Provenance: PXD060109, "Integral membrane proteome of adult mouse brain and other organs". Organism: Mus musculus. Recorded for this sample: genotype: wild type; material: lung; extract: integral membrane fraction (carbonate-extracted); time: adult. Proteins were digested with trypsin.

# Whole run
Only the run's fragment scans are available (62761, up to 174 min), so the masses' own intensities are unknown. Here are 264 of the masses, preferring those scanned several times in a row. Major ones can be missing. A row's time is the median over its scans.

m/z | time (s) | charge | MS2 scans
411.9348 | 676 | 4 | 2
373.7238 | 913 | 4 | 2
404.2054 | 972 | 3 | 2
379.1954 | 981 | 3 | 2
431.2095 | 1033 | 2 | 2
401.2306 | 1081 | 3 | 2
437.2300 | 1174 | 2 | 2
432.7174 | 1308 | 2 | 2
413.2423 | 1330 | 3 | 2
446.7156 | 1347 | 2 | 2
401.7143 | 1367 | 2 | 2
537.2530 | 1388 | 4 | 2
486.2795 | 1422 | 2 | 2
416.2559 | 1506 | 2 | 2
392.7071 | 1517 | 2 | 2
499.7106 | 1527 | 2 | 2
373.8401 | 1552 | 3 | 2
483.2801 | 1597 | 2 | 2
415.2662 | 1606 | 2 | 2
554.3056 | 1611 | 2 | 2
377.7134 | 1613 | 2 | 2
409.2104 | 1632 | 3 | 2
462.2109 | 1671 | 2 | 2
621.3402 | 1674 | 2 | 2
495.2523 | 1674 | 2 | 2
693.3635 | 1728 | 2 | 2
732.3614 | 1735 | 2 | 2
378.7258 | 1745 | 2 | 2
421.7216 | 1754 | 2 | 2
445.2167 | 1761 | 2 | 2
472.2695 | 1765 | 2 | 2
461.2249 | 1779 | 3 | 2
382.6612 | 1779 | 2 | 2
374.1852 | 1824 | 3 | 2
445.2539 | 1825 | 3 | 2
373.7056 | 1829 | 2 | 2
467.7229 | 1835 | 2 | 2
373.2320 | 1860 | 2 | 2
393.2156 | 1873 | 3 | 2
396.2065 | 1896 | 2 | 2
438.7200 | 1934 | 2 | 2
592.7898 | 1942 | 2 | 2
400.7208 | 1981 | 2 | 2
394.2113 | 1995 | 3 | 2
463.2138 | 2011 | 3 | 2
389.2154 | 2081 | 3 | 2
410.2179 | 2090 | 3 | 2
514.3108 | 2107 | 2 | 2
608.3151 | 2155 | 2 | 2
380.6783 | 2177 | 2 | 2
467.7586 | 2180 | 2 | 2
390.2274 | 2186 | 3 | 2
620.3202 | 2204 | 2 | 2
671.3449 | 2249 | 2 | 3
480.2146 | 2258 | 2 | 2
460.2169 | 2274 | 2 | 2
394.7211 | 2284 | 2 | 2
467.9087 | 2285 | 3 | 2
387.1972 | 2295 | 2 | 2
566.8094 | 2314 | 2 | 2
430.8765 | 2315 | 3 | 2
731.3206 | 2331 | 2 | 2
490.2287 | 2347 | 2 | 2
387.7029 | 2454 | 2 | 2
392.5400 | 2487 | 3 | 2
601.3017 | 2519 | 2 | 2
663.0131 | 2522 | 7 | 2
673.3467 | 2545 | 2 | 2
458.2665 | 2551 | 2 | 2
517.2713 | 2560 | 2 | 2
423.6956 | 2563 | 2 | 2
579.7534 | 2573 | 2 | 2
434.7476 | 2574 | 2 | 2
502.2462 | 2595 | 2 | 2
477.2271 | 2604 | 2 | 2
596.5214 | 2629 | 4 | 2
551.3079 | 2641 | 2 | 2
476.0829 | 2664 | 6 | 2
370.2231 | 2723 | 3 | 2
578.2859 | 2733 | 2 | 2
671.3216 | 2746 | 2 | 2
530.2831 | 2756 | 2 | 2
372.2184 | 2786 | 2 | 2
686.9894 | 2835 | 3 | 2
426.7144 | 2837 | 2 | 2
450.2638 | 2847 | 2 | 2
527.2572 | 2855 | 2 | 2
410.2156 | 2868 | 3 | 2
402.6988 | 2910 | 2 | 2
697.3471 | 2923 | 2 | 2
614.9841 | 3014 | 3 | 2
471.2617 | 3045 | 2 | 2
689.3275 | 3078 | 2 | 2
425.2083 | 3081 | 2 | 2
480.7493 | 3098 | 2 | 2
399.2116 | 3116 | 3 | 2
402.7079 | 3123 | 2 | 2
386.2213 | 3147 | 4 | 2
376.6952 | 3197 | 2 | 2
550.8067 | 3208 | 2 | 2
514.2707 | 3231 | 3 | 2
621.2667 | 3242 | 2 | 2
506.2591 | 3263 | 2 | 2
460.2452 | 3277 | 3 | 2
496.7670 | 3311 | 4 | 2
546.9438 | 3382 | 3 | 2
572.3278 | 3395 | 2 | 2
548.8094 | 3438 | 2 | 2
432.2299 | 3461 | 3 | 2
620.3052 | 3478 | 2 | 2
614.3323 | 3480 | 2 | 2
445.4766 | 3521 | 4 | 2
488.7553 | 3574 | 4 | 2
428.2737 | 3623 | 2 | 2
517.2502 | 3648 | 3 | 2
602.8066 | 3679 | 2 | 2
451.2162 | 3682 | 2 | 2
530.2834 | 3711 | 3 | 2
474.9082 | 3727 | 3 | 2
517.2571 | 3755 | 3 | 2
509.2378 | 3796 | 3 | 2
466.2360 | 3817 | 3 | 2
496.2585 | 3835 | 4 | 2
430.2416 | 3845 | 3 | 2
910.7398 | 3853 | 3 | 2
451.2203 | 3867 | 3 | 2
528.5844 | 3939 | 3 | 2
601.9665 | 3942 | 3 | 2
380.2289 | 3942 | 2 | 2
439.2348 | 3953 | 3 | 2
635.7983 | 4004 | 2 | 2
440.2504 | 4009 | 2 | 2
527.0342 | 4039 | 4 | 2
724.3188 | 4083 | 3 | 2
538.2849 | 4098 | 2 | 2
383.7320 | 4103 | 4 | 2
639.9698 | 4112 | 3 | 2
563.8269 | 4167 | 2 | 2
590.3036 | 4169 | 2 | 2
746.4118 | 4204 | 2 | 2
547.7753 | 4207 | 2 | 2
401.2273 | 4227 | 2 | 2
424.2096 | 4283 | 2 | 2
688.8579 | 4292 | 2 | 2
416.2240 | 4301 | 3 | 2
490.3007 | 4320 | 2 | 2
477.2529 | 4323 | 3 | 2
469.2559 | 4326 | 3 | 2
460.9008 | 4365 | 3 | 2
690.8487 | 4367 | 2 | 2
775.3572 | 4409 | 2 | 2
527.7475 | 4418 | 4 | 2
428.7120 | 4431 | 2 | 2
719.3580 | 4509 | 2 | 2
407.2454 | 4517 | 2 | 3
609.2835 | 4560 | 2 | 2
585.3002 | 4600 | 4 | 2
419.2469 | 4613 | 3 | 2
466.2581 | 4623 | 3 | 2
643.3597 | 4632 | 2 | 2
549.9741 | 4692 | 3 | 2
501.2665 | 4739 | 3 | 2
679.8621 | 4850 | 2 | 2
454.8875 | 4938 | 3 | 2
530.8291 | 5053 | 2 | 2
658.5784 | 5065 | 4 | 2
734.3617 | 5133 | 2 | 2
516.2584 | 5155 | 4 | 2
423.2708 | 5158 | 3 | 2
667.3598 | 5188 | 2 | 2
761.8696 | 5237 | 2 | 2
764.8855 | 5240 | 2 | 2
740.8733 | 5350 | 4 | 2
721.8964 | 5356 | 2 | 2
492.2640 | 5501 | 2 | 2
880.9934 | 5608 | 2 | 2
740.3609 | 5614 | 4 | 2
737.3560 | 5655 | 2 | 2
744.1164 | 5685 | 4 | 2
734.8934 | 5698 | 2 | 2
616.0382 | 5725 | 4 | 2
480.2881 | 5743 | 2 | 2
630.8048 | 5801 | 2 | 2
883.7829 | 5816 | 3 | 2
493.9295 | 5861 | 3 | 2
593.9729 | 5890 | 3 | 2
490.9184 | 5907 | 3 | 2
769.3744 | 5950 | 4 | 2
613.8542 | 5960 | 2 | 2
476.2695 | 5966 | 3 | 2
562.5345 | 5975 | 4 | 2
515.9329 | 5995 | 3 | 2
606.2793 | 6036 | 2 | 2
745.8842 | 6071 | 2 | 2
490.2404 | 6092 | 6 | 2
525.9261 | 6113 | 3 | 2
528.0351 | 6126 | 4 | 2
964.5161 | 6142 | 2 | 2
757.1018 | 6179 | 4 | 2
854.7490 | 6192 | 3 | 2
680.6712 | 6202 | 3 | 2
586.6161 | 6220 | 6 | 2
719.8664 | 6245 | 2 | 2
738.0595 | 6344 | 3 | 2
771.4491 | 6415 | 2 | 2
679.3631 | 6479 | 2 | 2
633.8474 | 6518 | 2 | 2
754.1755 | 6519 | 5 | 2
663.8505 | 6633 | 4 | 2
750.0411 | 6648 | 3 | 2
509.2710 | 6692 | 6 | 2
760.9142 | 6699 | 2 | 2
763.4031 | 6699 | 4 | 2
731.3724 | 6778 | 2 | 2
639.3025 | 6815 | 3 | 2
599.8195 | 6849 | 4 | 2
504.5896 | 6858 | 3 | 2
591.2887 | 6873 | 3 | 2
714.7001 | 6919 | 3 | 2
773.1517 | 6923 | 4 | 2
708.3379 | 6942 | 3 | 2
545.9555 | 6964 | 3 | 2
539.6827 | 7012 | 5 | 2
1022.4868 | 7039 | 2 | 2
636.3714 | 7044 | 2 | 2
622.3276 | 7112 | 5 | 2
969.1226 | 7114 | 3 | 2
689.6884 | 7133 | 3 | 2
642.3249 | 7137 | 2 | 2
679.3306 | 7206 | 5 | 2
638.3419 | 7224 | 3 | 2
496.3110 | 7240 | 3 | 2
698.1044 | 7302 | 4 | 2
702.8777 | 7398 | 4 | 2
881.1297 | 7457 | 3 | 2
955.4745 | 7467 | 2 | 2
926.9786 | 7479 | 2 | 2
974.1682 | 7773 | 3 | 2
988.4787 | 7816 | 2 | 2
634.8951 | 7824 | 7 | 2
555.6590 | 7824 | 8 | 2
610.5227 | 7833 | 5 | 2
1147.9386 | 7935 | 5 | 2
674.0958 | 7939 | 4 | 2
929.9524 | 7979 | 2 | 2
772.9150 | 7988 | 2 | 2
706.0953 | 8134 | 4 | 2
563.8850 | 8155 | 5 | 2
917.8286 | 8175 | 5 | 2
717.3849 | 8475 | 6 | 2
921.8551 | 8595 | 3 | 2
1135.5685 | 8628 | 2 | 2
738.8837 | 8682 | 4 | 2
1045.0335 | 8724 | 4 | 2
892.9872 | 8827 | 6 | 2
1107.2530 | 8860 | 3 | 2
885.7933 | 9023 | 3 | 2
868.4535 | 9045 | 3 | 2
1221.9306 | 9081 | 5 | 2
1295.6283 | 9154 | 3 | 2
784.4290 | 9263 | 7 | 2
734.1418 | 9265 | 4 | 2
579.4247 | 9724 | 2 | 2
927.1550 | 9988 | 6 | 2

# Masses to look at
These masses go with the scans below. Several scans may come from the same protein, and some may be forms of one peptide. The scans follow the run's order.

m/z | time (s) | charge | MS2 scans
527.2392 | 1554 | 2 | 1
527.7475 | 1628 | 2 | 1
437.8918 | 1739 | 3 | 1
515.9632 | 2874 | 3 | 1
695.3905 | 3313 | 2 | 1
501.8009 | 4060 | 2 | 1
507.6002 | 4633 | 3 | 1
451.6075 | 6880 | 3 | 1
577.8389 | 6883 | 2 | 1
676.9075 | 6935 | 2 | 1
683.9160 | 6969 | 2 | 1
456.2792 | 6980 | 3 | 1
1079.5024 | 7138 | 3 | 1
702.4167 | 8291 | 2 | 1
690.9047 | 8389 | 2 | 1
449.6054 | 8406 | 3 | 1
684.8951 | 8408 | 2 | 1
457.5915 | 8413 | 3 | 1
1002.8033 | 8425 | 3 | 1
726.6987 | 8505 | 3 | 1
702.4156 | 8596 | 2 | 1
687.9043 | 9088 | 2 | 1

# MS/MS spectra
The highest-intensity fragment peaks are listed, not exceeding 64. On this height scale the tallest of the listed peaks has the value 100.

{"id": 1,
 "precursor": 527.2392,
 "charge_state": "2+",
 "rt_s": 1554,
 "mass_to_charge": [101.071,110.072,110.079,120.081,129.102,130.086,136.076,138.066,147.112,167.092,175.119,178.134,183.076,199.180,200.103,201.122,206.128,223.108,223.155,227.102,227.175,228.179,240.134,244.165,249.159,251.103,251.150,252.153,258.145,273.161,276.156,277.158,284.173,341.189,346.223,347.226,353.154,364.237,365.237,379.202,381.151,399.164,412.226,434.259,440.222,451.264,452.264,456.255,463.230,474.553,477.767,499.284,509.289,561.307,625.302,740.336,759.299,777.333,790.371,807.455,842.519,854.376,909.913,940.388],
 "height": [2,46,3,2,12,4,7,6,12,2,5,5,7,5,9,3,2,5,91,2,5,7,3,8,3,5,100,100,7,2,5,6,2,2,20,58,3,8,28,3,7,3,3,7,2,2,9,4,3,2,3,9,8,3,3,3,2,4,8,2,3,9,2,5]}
Explained peaks: 147.112 (y1) | 129.102 (y1-18) | 200.103 (b2) | 854.376 (y7) | 183.076 (b2-17) | 130.086 (y1-17) | 379.202 (y3) | 561.307 (y5-64) | 625.302 (y5) | 740.336 (y6) | 759.299 (b7-17) | 101.071 (imm Q)
Leading candidate: AQNDVM(+15.99)TMK (prob. 0.90)

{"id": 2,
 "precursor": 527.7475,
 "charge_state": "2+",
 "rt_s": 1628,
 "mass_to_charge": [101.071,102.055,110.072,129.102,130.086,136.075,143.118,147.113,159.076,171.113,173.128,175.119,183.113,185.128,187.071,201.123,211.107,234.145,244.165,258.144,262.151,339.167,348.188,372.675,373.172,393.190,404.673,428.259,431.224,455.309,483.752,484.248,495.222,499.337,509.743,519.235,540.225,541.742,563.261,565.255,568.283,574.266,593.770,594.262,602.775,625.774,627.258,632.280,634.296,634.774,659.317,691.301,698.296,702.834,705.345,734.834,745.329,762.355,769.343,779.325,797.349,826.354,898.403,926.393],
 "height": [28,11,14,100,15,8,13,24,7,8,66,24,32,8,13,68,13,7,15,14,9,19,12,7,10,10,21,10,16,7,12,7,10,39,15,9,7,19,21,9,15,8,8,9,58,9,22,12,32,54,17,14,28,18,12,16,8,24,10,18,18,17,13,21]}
Explained peaks: 129.102 (y1-18) | 147.113 (y1) | 926.393 (y7) | 779.325 (b6) | 130.086 (y1-17) | 258.144 (y2-18) | 102.055 (imm E) | 373.172 (y3-17) | 519.235 (y4)
Leading candidate: KFMEENEK (prob. 0.90)
Likely interfering peptide: EVQASM(+15.99)MSR, 2+, precursor 527.74. Ions: 175.119 (y1) | 262.151 (y2) | 393.190 (y3) | 540.225 (y4) | 627.258 (y5) | 698.296 (y6) | 826.354 (y7)

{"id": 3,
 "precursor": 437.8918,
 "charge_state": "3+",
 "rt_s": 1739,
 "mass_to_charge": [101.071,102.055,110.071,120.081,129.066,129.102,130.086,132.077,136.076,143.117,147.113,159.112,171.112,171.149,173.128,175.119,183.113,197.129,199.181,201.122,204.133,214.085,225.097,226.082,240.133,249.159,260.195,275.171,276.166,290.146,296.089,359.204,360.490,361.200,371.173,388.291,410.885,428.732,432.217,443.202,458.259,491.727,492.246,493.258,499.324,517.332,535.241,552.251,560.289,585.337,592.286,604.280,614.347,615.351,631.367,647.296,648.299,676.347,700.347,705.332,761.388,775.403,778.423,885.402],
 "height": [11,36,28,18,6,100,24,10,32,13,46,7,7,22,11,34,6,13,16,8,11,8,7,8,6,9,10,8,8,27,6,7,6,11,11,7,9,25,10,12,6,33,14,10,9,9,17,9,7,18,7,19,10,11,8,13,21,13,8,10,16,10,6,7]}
Explained peaks: 129.102 (y1-18) | 147.113 (y1) | 102.055 (imm E) | 130.086 (y1-17) | 120.081 (imm F) | 432.217 (precursor-17^3) | 260.195 (y2) | 614.347 (y5-17) | 552.251 (b4) | 499.324 (y4-18) | 517.332 (y4) | 276.166 (b2) | 631.367 (y5) | 560.289 (y9-64^2) | 359.204 (b3-64) | 388.291 (y3) | 592.286 (y9^2)
Leading candidate: KFM(+15.99)EENEKLK (prob. 0.99)

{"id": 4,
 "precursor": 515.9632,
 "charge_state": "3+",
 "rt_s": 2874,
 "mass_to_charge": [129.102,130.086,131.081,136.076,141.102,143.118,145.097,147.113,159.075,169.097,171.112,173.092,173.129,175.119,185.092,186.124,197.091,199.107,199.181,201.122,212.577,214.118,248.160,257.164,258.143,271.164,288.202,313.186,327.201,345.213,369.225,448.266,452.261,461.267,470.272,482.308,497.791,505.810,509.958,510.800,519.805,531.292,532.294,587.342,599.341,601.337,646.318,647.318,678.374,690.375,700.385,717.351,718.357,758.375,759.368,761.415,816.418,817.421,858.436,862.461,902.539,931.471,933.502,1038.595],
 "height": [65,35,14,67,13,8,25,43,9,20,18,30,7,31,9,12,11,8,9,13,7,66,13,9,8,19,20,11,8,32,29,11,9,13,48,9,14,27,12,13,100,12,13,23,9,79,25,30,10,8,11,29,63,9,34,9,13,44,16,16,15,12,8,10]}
Explained peaks: 519.805 (b9^2) | 601.337 (b10^2) | 136.076 (imm Y) | 129.102 (y1-18) | 470.272 (b8^2) | 147.113 (y1) | 130.086 (y1-17) | 345.213 (y3) | 271.164 (b4^2) | 510.800 (b9-18^2) | 461.267 (b8-18^2) | 248.160 (y2) | 509.958 (precursor-18^3) | 700.385 (b12^2) | 1038.595 (b9) | 690.375 (y6-18) | 327.201 (y3-18)
Leading candidate: RRVEPTVTVYPTK (prob. 0.99)

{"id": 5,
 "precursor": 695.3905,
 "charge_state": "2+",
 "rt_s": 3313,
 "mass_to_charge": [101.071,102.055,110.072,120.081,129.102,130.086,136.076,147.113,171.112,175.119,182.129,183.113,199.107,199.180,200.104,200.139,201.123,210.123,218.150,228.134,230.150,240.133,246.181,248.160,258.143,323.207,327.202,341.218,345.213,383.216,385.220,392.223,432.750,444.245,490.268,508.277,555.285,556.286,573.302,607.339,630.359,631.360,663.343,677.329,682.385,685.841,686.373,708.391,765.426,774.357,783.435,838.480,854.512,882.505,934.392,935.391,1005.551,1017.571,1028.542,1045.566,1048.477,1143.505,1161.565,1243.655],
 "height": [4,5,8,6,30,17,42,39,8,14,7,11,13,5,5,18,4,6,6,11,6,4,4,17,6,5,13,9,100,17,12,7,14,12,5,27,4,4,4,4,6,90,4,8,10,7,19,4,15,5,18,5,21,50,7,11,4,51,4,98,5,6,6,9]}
Relative to scan 4, the neutral mass is about 156.10 Da lighter. Shared peaks include scan 4's y1, y2 and y3. Moved by the same mass, divided by the ion's charge: scan 4's b8^2 to 392.223 (b7^2 here), b9 to 882.505 (b8 here).
Explained peaks: 345.213 (y3) | 1045.566 (b9) | 1017.571 (a9) | 882.505 (b8) | 136.076 (imm Y) | 147.113 (y1) | 129.102 (y1-18) | 508.277 (y4) | 854.512 (a8) | 783.435 (b7) | 248.160 (y2) | 130.086 (y1-17) | 383.216 (b7-18^2) | 765.426 (b7-18) | 432.750 (b8-18^2) | 327.202 (y3-18) | 199.107 (internal PT) | 385.220 (b3) | 183.113 (internal TV-18) | 682.385 (b6) | 1243.655 (b11) | 171.112 (internal PT-28) | 392.223 (b7^2) | 230.150 (y2-18) | 490.268 (y4-18) | 102.055 (imm E) | 1028.542 (b9-17) | 1005.551 (y9) | 708.391 (y6) | 201.123 (internal TV) | 607.339 (y5)
Leading candidate: RVEPTVTVYPTK (prob. 0.99)

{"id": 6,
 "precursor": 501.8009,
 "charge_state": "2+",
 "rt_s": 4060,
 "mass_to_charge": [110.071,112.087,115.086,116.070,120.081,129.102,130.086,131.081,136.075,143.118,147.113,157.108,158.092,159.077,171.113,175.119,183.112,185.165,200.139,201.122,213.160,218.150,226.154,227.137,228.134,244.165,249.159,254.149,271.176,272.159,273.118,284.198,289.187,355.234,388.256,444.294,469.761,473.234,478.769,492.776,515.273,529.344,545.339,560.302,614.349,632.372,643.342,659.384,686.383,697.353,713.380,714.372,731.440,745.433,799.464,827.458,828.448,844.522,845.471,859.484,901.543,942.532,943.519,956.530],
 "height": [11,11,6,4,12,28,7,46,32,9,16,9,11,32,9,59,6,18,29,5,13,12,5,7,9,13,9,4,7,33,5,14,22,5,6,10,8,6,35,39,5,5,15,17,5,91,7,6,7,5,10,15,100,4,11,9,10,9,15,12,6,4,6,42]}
Explained peaks: 731.440 (y7) | 632.372 (y6) | 175.119 (y1) | 131.081 (a2) | 272.159 (b3) | 159.077 (b2) | 185.165 (internal IV-28) | 545.339 (y5) | 244.165 (a3) | 213.160 (internal IV) | 158.092 (y1-17) | 112.087 (imm R-17) | 444.294 (y4) | 171.113 (internal GI) | 844.522 (y8) | 143.118 (internal GI-28) | 157.108 (y1-18) | 901.543 (y9) | 254.149 (b3-18)
Leading candidate: TGIVSTGLVR (prob. 0.99)

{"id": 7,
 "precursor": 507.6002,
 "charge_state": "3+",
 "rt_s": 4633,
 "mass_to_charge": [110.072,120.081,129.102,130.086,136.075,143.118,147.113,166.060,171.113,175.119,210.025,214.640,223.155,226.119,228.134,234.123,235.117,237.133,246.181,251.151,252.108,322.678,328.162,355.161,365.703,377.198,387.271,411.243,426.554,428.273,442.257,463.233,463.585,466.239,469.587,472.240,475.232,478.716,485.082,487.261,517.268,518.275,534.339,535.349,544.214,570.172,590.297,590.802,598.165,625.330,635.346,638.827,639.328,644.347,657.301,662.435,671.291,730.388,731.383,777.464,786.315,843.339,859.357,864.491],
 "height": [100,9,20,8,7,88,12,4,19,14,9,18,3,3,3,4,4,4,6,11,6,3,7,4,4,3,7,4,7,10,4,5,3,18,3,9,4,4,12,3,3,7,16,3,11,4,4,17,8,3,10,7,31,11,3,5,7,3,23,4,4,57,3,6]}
Explained peaks: 110.072 (imm H) | 534.339 (y4) | 175.119 (y1) | 544.214 (b4) | 635.346 (y10^2) | 120.081 (imm F) | 136.075 (imm Y) | 387.271 (y3) | 252.108 (b2) | 864.491 (y7) | 662.435 (y5) | 777.464 (y6) | 657.301 (b5) | 859.357 (b7)
Leading candidate: HNYEISDKFLVR (prob. 0.99)

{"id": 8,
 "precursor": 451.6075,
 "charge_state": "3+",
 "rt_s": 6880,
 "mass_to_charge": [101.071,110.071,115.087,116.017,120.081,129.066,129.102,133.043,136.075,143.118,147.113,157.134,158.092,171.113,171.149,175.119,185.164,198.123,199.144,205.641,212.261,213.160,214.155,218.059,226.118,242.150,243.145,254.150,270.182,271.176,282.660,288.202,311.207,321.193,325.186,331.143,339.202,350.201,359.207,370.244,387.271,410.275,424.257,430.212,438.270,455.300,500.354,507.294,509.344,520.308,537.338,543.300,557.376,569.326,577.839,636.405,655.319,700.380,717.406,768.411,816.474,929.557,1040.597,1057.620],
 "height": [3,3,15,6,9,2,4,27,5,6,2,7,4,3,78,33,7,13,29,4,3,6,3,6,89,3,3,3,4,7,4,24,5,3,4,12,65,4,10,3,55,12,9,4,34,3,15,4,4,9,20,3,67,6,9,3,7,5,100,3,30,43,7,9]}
Explained peaks: 717.406 (y6) | 226.118 (internal PQ) | 171.149 (a2) | 557.376 (y5) | 339.202 (internal PQL) | 387.271 (y3) | 929.557 (y8) | 438.270 (internal VPQL) | 175.119 (y1) | 816.474 (y7) | 199.144 (b2) | 133.043 (imm C(cam)) | 288.202 (y2) | 537.338 (b5) | 500.354 (y4) | 198.123 (internal PQ-28) | 331.143 (internal C(+57.02)GL) | 359.207 (y6^2) | 577.839 (y10^2) | 1057.620 (y9) | 424.257 (b4) | 520.308 (b5-17) | 271.176 (y2-17) | 655.319 (internal PQLVC(+57.02)G) | 1040.597 (y9-17) | 185.164 (internal LV-28) | 213.160 (internal LV) | 143.118 (internal GL-28) | 569.326 (y10-17^2) | 218.059 (internal C(+57.02)G) | 700.380 (y6-17) | 158.092 (y1-17) | 430.212 (internal LVC(+57.02)G) | 270.182 (internal GLV) | 325.186 (internal VPQ) | 509.344 (a5) | 214.155 (internal QL-28) | 636.405 (b6) | 101.071 (imm Q) | 171.113 (internal GL) | 242.150 (internal QL) | 370.244 (y3-17)
Leading candidate: VVPQLVC(+57.02)GLVLR (prob. 0.99)

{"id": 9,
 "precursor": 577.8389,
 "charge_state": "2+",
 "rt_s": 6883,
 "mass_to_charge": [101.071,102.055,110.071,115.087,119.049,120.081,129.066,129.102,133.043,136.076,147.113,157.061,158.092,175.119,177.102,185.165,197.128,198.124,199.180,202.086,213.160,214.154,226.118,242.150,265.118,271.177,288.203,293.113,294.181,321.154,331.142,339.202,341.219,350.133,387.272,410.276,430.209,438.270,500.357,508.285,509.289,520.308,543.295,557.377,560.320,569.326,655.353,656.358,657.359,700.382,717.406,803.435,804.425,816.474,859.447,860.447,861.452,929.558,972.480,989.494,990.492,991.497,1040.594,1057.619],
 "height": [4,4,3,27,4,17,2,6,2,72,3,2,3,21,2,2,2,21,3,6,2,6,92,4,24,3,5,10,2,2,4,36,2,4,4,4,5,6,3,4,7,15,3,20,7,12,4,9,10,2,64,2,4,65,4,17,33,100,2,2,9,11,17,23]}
Compared with scan 8, this peptide measures about 198.14 Da lighter. Recurring here: scan 8's y2, y3, y4, y5, y6, y7, y8 and y9. Shifted by that mass: that scan's b4 to 226.118 (b2 here), b5 to 339.202 (b3 here), b6 to 438.270 (b4 here).
Explained peaks: 929.558 (y8) | 226.118 (b2) | 816.474 (y7) | 717.406 (y6) | 339.202 (b3) | 1057.619 (y9) | 175.119 (y1) | 198.124 (a2) | 557.377 (y5) | 1040.594 (y9-17) | 569.326 (precursor-17^2) | 438.270 (b4) | 214.154 (internal QL-28) | 288.203 (y2) | 430.209 (internal LVC(+57.02)G) | 331.142 (internal C(+57.02)GL) | 101.071 (imm Q) | 242.150 (internal QL) | 387.272 (y3) | 410.276 (a4) | 158.092 (y1-17) | 500.357 (y4) | 271.177 (y2-17) | 133.043 (imm C(cam)) | 185.165 (internal LV-28) | 213.160 (internal LV) | 700.382 (y6-17) | 341.219 (internal QLV)
Leading candidate: PQLVC(+57.02)GLVLR (prob. 0.99)

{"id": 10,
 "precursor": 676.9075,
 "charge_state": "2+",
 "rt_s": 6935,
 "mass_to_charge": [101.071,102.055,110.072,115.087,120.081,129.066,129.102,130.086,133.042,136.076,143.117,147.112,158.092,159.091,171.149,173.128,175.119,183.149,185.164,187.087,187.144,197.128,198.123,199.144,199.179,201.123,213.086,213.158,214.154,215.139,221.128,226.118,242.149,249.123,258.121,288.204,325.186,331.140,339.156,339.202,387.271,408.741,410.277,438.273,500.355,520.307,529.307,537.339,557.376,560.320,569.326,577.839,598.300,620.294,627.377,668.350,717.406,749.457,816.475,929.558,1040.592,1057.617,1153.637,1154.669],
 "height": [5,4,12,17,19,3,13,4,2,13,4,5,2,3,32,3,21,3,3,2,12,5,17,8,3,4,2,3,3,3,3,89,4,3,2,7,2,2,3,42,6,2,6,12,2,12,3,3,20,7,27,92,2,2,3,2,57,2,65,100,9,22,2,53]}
Same neutral mass as scan 8, in a different charge state. Recurring here: scan 8's y3, y4, y5, y6, y7, y8, y9 and y10^2.
Explained peaks: 929.558 (y8) | 577.839 (y10^2) | 226.118 (internal PQ) | 816.475 (y7) | 717.406 (y6) | 1154.669 (y10) | 339.202 (internal PQL) | 171.149 (a2) | 569.326 (y10-17^2) | 1057.617 (y9) | 175.119 (y1) | 557.376 (y5) | 198.123 (internal PQ-28) | 438.273 (internal VPQL) | 520.307 (b5-17) | 1040.592 (y9-17) | 199.144 (b2) | 288.204 (y2) | 387.271 (y3) | 101.071 (imm Q) | 197.128 (internal VP) | 242.149 (internal QL) | 537.339 (b5) | 185.164 (internal LV-28) | 627.377 (y11^2) | 214.154 (internal QL-28) | 213.158 (internal LV) | 133.042 (imm C(cam)) | 408.741 (y7^2) | 500.355 (y4) | 598.300 (internal PQLVC(+57.02)) | 158.092 (y1-17) | 325.186 (internal VPQ)
Leading candidate: VVPQLVC(+57.02)GLVLR (prob. 0.99)

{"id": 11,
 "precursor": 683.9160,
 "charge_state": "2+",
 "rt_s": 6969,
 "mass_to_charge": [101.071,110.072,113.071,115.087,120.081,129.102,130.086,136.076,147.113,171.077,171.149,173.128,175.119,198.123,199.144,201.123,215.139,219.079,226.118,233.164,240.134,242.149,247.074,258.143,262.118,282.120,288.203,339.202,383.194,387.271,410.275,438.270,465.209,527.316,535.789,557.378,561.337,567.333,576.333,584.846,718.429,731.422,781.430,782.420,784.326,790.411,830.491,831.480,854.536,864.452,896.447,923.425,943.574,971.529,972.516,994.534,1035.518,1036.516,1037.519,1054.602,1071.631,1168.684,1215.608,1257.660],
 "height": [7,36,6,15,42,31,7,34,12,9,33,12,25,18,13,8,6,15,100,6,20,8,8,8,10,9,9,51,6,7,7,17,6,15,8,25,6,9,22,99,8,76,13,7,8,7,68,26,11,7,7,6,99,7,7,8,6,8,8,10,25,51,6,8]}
Compared with scan 8, this peptide measures about 14.02 Da heavier. Recurring here: that scan's b2, y1, y2, y3 and y5. Shifted by that mass, divided by the ion's charge: that scan's y6 to 731.422, y7 to 830.491, y8 to 943.574, y9 to 1071.631, y10^2 to 584.846.
Explained peaks: 226.118 (internal PQ) | 584.846 (y10^2) | 943.574 (y8) | 731.422 (y6) | 830.491 (y7) | 339.202 (internal PQL) | 1168.684 (y10) | 171.149 (a2) | 175.119 (y1) | 557.378 (y5) | 1071.631 (y9) | 576.333 (y10-17^2) | 198.123 (internal PQ-28) | 438.270 (internal VPQL) | 199.144 (b2) | 1054.602 (y9-17) | 288.203 (y2) | 242.149 (internal QL) | 101.071 (imm Q) | 387.271 (y3)
Leading candidate: VVPQLVC(+71.04)GLVLR (prob. 0.90)

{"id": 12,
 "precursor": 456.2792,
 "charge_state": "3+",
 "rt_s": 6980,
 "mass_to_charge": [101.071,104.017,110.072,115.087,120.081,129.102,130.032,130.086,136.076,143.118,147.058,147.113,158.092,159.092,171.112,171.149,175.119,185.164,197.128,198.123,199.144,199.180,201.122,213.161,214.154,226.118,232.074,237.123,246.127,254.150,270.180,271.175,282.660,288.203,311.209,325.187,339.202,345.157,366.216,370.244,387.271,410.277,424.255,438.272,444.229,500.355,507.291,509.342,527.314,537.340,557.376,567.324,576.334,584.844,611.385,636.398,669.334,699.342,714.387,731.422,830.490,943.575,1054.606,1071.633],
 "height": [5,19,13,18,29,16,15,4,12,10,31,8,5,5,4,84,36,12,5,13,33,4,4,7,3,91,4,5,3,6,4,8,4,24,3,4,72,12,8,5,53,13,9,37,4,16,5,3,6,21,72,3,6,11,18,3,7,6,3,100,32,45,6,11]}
The same neutral mass as scan 11, in a different charge state and at about the same time. The peaks in common include scan 11's y2, y3, y5, y6, y7, y8, y9 and y10^2.
Explained peaks: 731.422 (y6) | 226.118 (internal PQ) | 171.149 (a2) | 339.202 (internal PQL) | 557.376 (y5) | 387.271 (y3) | 943.575 (y8) | 438.272 (internal VPQL) | 175.119 (y1) | 199.144 (b2) | 830.490 (y7) | 288.203 (y2) | 537.340 (b5) | 500.355 (y4) | 198.123 (internal PQ-28) | 185.164 (internal LV-28) | 345.157 (internal C(+71.04)GL) | 584.844 (y10^2) | 1071.633 (y9) | 143.118 (internal GL-28) | 424.255 (b4) | 271.175 (y2-17) | 366.216 (y6^2) | 669.334 (internal PQLVC(+71.04)G) | 213.161 (internal LV) | 1054.606 (y9-17) | 576.334 (y10-17^2) | 158.092 (y1-17) | 101.071 (imm Q) | 197.128 (internal VP) | 370.244 (y3-17) | 232.074 (internal C(+71.04)G) | 171.112 (internal GL) | 444.229 (internal LVC(+71.04)G) | 325.187 (internal VPQ) | 270.180 (internal GLV) | 509.342 (a5)
Leading candidate: VVPQLVC(+71.04)GLVLR (prob. 0.90)

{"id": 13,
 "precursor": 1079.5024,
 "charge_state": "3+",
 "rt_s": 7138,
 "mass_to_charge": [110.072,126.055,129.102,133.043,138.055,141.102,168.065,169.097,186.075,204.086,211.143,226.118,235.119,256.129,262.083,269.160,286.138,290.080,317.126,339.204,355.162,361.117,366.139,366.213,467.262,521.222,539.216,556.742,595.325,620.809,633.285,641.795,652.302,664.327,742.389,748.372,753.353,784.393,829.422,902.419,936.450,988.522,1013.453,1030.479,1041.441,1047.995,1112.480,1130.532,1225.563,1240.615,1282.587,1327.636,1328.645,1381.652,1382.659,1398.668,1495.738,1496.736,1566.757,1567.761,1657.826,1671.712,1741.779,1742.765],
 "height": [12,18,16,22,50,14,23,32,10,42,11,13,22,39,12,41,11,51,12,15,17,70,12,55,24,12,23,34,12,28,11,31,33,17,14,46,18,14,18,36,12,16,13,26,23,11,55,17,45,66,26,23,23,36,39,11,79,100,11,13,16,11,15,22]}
Explained peaks: 1496.736 (y13 13C) | 1495.738 (y13) | 361.117 (internal C(+57.02)EA) | 1240.615 (y10) | 366.213 (y3) | 1112.480 (b10) | 290.080 (internal C(+57.02)E) | 748.372 (y13^2) | 1225.563 (b11) | 269.160 (y2) | 256.129 (internal PAS) | 1382.659 (b13 13C) | 1381.652 (b13) | 902.419 (y7) | 556.742 (b10^2) | 652.302 (b6) | 169.097 (internal AP) | 641.795 (b12^2) | 620.809 (y10^2) | 1282.587 (b12) | 1030.479 (y8) | 467.262 (y4) | 1328.645 (y11 13C) | 539.216 (b5) | 1041.441 (b9) | 1327.636 (y11) | 133.043 (imm C(cam)) | 235.119 (internal PH) | 753.353 (b7) | 664.327 (y11^2) | 1741.779 (b16) | 339.204 (internal PLQ) | 742.389 (y6) | 141.102 (internal AP-28) | 1567.761 (y14 13C) | 1013.453 (y8-17) | 110.072 (imm H) | 521.222 (b9^2) | 595.325 (y5) | 317.126 (internal GVC(+57.02)) | 262.083 (internal TC(+57.02)) | 211.143 (internal PL) | 1398.668 (y12) | 1566.757 (y14) | 633.285 (b12-17^2)
Leading candidate: SQDAHITC(+57.02)QALGVC(+57.02)EAPASPLQC(+57.02)FQTPHL (prob. 0.99)

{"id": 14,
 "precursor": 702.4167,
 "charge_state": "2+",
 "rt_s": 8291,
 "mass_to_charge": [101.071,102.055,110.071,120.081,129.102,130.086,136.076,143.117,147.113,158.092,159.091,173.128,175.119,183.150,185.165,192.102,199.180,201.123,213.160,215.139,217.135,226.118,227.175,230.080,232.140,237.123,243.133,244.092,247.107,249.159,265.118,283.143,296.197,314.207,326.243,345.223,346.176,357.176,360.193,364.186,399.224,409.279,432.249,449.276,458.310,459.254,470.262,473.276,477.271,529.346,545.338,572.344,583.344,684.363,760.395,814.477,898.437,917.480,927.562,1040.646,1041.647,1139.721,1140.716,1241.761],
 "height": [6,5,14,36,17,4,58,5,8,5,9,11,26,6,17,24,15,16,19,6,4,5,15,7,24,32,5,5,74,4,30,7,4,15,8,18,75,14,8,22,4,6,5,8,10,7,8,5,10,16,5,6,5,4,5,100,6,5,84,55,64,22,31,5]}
Explained peaks: 814.477 (y7) | 927.562 (y8) | 346.176 (b3-18) | 247.107 (b2-18) | 1041.647 (y9 13C) | 136.076 (imm Y) | 1040.646 (y9) | 237.123 (a2) | 1140.716 (y10 13C) | 265.118 (b2) | 175.119 (y1) | 232.140 (y2) | 1139.721 (y10) | 364.186 (b3) | 213.160 (internal VL) | 345.223 (y3) | 185.165 (internal VL-28) | 201.123 (internal TV) | 529.346 (y5) | 199.180 (internal LL-28) | 227.175 (internal LL) | 314.207 (internal TVL) | 357.176 (internal LD(+57.02)A) | 173.128 (internal TV-28) | 477.271 (b4) | 458.310 (y4) | 470.262 (internal LLD(+57.02)A) | 449.276 (a4) | 326.243 (internal VLL) | 572.344 (b5-18) | 244.092 (internal D(+57.02)A) | 158.092 (y1-17) | 399.224 (internal LLD(+57.02)) | 684.363 (y6-17) | 296.197 (internal TVL-18)
Leading candidate: YTVLLLD(+57.02)ALLGR (prob. 0.75) / something else (prob. 0.25)

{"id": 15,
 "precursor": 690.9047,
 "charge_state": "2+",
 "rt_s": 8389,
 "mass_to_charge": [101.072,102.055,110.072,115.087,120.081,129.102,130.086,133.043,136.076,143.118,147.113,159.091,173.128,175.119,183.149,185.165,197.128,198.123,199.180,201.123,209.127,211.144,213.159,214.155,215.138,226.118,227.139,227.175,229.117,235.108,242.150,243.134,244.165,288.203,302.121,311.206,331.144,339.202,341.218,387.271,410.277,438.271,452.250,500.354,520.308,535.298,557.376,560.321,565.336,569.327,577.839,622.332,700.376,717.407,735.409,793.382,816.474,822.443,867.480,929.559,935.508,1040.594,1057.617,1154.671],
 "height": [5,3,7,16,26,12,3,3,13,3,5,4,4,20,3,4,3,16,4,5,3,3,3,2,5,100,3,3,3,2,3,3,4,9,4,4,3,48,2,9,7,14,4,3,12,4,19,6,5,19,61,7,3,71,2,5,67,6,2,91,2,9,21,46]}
Compared with scan 8, the neutral mass is about 27.99 Da heavier. Shared peaks include that scan's y3, y4, y5, y6, y7, y8, y9 and y10^2. Moved by the same mass: that scan's b2 to 227.139, b4 to 452.250, b5 to 565.336.
Explained peaks: 226.118 (internal PQ) | 929.559 (y8) | 717.407 (y6) | 816.474 (y7) | 577.839 (y10^2) | 339.202 (internal PQL) | 1154.671 (y10) | 1057.617 (y9) | 175.119 (y1) | 569.327 (y10-17^2) | 557.376 (y5) | 198.123 (internal PQ-28) | 438.271 (internal VPQL) | 1040.594 (y9-17) | 387.271 (y3) | 288.203 (y2) | 101.072 (imm Q) | 565.336 (b5) | 185.165 (internal LV-28) | 452.250 (b4) | 331.144 (internal C(+57.02)GL) | 197.128 (internal VP) | 242.150 (internal QL) | 700.376 (y6-17) | 133.043 (imm C(cam)) | 209.127 (b2-18) | 500.354 (y4) | 213.159 (internal LV) | 227.139 (b2) | 341.218 (internal QLV) | 214.155 (internal QL-28)
Leading candidate: (+27.99)-VVPQLVC(+57.02)GLVLR (prob. 0.85) / something else (prob. 0.15)

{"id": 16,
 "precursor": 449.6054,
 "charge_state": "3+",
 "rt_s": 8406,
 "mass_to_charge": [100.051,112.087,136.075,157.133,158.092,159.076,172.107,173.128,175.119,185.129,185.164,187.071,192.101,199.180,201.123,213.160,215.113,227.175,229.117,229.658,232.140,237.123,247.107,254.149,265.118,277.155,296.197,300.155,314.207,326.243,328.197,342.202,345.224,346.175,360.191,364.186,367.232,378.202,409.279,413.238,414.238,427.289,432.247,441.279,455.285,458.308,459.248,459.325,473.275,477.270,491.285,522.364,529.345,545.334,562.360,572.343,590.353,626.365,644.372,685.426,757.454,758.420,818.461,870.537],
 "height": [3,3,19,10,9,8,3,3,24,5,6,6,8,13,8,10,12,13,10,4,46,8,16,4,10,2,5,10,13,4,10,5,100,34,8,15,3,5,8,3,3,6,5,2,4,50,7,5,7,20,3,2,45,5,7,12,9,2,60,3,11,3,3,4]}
Explained peaks: 345.224 (y3) | 644.372 (y6) | 458.308 (y4) | 232.140 (y2) | 529.345 (y5) | 346.175 (b3-18) | 175.119 (y1) | 477.270 (b4) | 136.075 (imm Y) | 247.107 (b2-18) | 364.186 (b3) | 199.180 (internal LL-28) | 314.207 (internal TVL) | 227.175 (internal LL) | 572.343 (b5-18) | 215.113 (y2-17) | 757.454 (y7) | 213.160 (internal VL) | 328.197 (y3-17) | 265.118 (b2) | 229.117 (internal LD) | 300.155 (internal LDA) | 157.133 (internal AL-28) | 590.353 (b5) | 158.092 (y1-17) | 237.123 (a2) | 201.123 (internal TV) | 159.076 (internal DA-28) | 562.360 (a5) | 187.071 (internal DA) | 185.164 (internal VL-28) | 427.289 (internal TVLL) | 185.129 (internal AL) | 296.197 (internal TVL-18) | 342.202 (internal LLD) | 326.243 (internal VLL) | 229.658 (y4^2) | 870.537 (y8) | 455.285 (internal LLLD) | 818.461 (b7) | 173.128 (internal TV-28) | 685.426 (b6-18) | 413.238 (internal LLDA) | 112.087 (imm R-17) | 626.365 (y6-18) | 441.279 (y4-17)
Leading candidate: YTVLLLDALLGR (prob. 0.99)

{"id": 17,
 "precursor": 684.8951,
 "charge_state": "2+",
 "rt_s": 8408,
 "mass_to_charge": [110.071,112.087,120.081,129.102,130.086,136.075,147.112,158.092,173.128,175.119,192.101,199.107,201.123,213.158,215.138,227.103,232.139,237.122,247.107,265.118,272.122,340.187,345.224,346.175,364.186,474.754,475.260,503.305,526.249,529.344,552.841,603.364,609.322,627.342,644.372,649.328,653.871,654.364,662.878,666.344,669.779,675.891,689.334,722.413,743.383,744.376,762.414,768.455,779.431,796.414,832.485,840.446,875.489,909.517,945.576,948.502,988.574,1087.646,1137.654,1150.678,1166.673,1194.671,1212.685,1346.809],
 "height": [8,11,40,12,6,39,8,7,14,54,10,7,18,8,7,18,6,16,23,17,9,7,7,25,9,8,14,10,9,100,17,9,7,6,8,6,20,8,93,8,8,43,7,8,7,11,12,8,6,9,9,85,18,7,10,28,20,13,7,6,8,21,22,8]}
Against scan 16, this peptide measures about 21.98 Da heavier. The peaks in common include that scan's b2, b3, y1, y2, y3 and y5. Moved by the same mass: that scan's b7 to 840.446, y7 to 779.431.
Explained peaks: 529.344 (y5) | 840.446 (b7) | 175.119 (y1) | 675.891 (precursor-18^2) | 136.075 (imm Y) | 346.175 (b3-18) | 247.107 (b2-18) | 1194.671 (b11) | 988.574 (y9-17) | 201.123 (internal TV) | 875.489 (y8-17) | 552.841 (y10^2) | 265.118 (b2) | 237.122 (a2) | 173.128 (internal TV-28) | 1087.646 (y10-17) | 762.414 (y7-17) | 112.087 (imm R-17) | 503.305 (y9^2) | 603.364 (y11^2) | 364.186 (b3) | 1166.673 (a11) | 213.158 (internal VL) | 158.092 (y1-17) | 1137.654 (b10) | 345.224 (y3) | 649.328 (y6-17) | 779.431 (y7) | 232.139 (y2)
Leading candidate: YTVLLLDALLGR, carrying a sodium ion in place of a proton (+21.982 Da) at an undetermined site (prob. 0.90)

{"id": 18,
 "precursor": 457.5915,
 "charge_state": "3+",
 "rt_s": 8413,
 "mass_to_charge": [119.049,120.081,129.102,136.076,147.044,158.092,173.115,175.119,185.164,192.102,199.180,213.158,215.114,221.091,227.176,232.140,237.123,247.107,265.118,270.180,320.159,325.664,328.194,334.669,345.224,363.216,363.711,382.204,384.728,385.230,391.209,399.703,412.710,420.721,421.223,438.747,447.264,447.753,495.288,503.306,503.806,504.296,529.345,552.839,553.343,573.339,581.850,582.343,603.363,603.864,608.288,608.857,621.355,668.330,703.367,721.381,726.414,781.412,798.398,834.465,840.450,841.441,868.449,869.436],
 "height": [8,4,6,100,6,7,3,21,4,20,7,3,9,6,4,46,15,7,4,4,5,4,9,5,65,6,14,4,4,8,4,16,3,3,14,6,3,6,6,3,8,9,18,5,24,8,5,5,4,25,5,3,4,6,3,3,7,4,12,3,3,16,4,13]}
Compared with scan 16, this peptide measures about 23.96 Da heavier. The peaks in common include scan 16's b2, y1, y2, y3 and y5. Moved by the same mass: that scan's y6 to 668.330, y7 to 781.412.
Explained peaks: 136.076 (imm Y) | 345.224 (y3) | 232.140 (y2) | 175.119 (y1) | 529.345 (y5) | 237.123 (a2) | 328.194 (y3-17) | 215.114 (y2-17) | 504.296 (y9^2) | 199.180 (internal LL-28) | 158.092 (y1-17) | 247.107 (b2-18) | 668.330 (y6) | 495.288 (y9-18^2) | 438.747 (y8-18^2) | 447.753 (y8^2) | 334.669 (y6^2) | 185.164 (internal VL-28) | 382.204 (y7-18^2) | 227.176 (internal LL) | 265.118 (b2) | 391.209 (y7^2) | 325.664 (y6-18^2) | 781.412 (y7) | 213.158 (internal VL) | 173.115 (y3^2)
Leading candidate: YTVLLLDALLGR, carrying an aluminium ion in place of three protons (+23.958 Da) at an undetermined site (prob. 0.90)

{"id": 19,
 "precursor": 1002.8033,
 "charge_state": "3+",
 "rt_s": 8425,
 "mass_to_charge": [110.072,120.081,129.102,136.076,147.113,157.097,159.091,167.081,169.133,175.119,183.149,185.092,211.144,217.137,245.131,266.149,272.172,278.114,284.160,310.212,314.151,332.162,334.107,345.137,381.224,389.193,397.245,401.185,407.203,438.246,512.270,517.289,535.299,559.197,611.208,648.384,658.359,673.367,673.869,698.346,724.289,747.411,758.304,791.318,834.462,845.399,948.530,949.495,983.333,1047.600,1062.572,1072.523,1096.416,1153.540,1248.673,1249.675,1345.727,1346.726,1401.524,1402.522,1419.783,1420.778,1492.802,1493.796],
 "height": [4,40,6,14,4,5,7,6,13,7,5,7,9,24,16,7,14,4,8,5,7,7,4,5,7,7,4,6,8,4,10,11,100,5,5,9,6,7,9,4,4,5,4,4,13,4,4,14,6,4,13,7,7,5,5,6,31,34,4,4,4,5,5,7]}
Explained peaks: -
Leading candidate: no confident match

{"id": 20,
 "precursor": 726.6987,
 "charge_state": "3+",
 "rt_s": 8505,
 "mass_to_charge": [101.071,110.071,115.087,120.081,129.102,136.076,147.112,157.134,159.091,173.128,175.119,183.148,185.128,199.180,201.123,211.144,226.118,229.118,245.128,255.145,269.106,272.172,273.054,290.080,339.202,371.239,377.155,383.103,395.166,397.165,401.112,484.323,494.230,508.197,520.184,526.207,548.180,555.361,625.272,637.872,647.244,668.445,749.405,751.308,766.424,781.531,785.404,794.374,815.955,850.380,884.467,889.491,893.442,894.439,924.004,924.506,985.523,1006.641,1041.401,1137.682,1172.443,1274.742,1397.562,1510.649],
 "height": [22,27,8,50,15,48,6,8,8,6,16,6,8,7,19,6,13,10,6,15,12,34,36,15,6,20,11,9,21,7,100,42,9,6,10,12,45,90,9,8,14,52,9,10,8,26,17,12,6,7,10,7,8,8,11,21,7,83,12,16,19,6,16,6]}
Explained peaks: 401.112 (b3) | 555.361 (y5) | 1006.641 (y9) | 668.445 (y6) | 120.081 (imm F) | 548.180 (b4) | 484.323 (y4) | 273.054 (b2) | 272.172 (y2) | 110.071 (imm H) | 781.531 (y7) | 101.071 (imm Q) | 395.166 (internal EQH) | 371.239 (y3) | 1172.443 (b9) | 201.123 (internal VE-28) | 175.119 (y1) | 1137.682 (y10) | 1397.562 (b11) | 255.145 (y2-17) | 647.244 (b5) | 226.118 (internal PQ) | 526.207 (internal EQHM) | 269.106 (internal HM) | 1041.401 (b8) | 377.155 (internal EQH-18) | 520.184 (a4) | 229.118 (internal VE) | 383.103 (b3-18) | 185.128 (internal LA) | 157.134 (internal LA-28) | 637.872 (y11^2) | 766.424 (y13^2) | 889.491 (y15^2) | 397.165 (internal QHM) | 815.955 (y14^2) | 1274.742 (y11) | 339.202 (internal PQL) | 1510.649 (b12)
Leading candidate: C(+39.99)EQFVEQHMPQLLALVPR (prob. 0.75) / something else (prob. 0.25)

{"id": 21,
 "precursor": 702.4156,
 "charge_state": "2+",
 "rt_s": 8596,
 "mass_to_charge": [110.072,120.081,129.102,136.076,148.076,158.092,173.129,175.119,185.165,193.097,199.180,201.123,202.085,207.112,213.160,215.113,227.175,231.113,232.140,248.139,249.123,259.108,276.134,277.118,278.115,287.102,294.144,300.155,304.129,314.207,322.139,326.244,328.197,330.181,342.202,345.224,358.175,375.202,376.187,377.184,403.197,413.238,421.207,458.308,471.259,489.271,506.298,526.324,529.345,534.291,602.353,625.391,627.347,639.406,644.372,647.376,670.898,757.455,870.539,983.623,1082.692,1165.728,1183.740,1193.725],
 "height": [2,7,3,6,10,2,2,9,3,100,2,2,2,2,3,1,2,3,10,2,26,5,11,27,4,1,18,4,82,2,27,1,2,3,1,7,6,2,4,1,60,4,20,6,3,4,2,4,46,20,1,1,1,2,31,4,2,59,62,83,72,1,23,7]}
Compared with scan 16, the neutral mass is about 57.02 Da heavier. The peaks in common include that scan's y1, y2, y3, y4, y5, y6, y7 and y8. Shifted by that mass: that scan's b2 to 322.139, b3 to 421.207, b4 to 534.291, b5 to 647.376.
Explained peaks: 193.097 (a1) | 983.623 (y9) | 304.129 (b2-18) | 1082.692 (y10) | 870.539 (y8) | 403.197 (b3-18) | 757.455 (y7) | 529.345 (y5) | 644.372 (y6) | 322.139 (b2) | 1183.740 (y11) | 421.207 (b3) | 534.291 (b4) | 294.144 (a2) | 232.140 (y2) | 175.119 (y1) | 345.224 (y3) | 136.076 (imm Y) | 458.308 (y4) | 647.376 (b5) | 413.238 (internal LLDA) | 300.155 (internal LDA) | 213.160 (internal VL) | 185.165 (internal VL-28) | 201.123 (internal TV) | 173.129 (internal TV-28) | 328.197 (y3-17) | 227.175 (internal LL) | 199.180 (internal LL-28) | 506.298 (a4) | 158.092 (y1-17) | 314.207 (internal TVL) | 627.347 (y6-17) | 342.202 (internal LLD) | 1165.728 (y11-18) | 326.244 (internal VLL) | 215.113 (y2-17)
Leading candidate: (+57.02)-YTVLLLDALLGR (prob. 0.85) / something else (prob. 0.15)

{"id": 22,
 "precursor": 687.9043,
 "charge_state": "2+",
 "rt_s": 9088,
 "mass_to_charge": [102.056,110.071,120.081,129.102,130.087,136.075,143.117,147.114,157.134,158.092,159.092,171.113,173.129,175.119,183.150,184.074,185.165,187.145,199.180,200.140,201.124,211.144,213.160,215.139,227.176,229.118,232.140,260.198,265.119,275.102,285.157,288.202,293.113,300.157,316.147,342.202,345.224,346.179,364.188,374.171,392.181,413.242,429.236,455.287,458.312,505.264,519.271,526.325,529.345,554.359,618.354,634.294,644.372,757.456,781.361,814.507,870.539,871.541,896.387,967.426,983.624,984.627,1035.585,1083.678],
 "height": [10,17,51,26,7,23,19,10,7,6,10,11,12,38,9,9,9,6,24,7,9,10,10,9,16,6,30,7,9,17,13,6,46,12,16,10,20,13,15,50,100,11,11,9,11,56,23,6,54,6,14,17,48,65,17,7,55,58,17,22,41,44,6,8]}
Compared with scan 16, the neutral mass is about 28.00 Da heavier. The peaks in common include scan 16's y1, y2, y3, y4, y5, y6, y7 and y8. Shifted by that mass: scan 16's b2 to 293.113, b3 to 392.181, b4 to 505.264, b5 to 618.354.
Explained peaks: 392.181 (b3) | 757.456 (y7) | 871.541 (y8 13C) | 505.264 (b4) | 870.539 (y8) | 529.345 (y5) | 374.171 (b3-18) | 644.372 (y6) | 293.113 (b2) | 984.627 (y9 13C) | 983.624 (y9) | 175.119 (y1) | 232.140 (y2) | 199.180 (internal LL-28) | 136.075 (imm Y) | 345.224 (y3) | 143.117 (internal LG-28) | 275.102 (b2-18) | 227.176 (internal LL) | 364.188 (a3) | 618.354 (b5) | 300.157 (internal LDA) | 173.129 (internal TV-28) | 171.113 (internal LG) | 458.312 (y4) | 413.242 (internal LLDA) | 213.160 (internal VL) | 342.202 (internal LLD) | 455.287 (internal LLLD) | 265.119 (a2) | 185.165 (internal VL-28) | 201.124 (internal TV) | 158.092 (y1-17) | 229.118 (internal LD)
Leading candidate: (+27.99)-YTVLLLDALLGR (prob. 0.90)

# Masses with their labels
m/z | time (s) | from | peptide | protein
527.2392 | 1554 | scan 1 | AQNDVM(+15.99)TMK | Bcap29
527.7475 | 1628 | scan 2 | KFMEENEK | Bcap29
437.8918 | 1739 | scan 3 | KFM(+15.99)EENEKLK | Bcap29
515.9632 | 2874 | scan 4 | RRVEPTVTVYPTK | H2-Eb1 (or a close relative)
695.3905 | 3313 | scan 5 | RVEPTVTVYPTK | H2-Eb1 (or a close relative)
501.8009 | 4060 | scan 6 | TGIVSTGLVR | H2-Eb1 (or a close relative)
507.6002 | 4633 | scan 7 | HNYEISDKFLVR | H2-Eb1 (or a close relative)
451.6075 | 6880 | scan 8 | VVPQLVC(+57.02)GLVLR | Sftpb
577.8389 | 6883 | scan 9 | PQLVC(+57.02)GLVLR | Sftpb
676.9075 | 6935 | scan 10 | VVPQLVC(+57.02)GLVLR | Sftpb
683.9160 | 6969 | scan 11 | VVPQLVC(+71.04)GLVLR | Sftpb
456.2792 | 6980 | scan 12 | VVPQLVC(+71.04)GLVLR | Sftpb
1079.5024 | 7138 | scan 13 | SQDAHITC(+57.02)QALGVC(+57.02)EAPASPLQC(+57.02)FQTPHL | Sftpb
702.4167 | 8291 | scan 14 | YTVLLLD(+57.02)ALLGR (uncertain) | Sftpb, if the peptide is right
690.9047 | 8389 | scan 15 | (+27.99)-VVPQLVC(+57.02)GLVLR | Sftpb
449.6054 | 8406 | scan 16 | YTVLLLDALLGR | Sftpb
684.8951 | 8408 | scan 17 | YTVLLLDALLGR with a sodium ion in place of a proton (+21.982 Da); the site is not settled | Sftpb
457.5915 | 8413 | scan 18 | YTVLLLDALLGR, carrying an aluminium ion in place of three protons (+23.958 Da) at an undetermined site | Sftpb
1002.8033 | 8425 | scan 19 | no label | -
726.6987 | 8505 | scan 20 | C(+39.99)EQFVEQHMPQLLALVPR (uncertain) | Sftpb, if the peptide is right
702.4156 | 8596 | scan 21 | (+57.02)-YTVLLLDALLGR | Sftpb
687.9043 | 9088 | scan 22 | (+27.99)-YTVLLLDALLGR | Sftpb

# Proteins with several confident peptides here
- Scans 1, 2 and 3: 3 peptides of B-cell receptor-associated protein 29 (Bcap29, Q61334). These scans cover residues 150-159 and 200-208 of its 240 residues.
- Scans 4, 5, 6 and 7: 4 peptides of H-2 class II histocompatibility antigen, E-B beta chain (H2-Eb1, P04230). These scans cover residues 108-132 and 167-176 of its 264 residues. Each could also come from a close relative.
- Scans 8, 9, 10, 11, 12, 13, 15, 16, 17, 18, 21 and 22: 4 peptides of Pulmonary surfactant-associated protein B (Sftpb, P50405). These scans cover residues 244-267 and 349-377 of its 377 residues. Scans 14 and 20 may belong here too.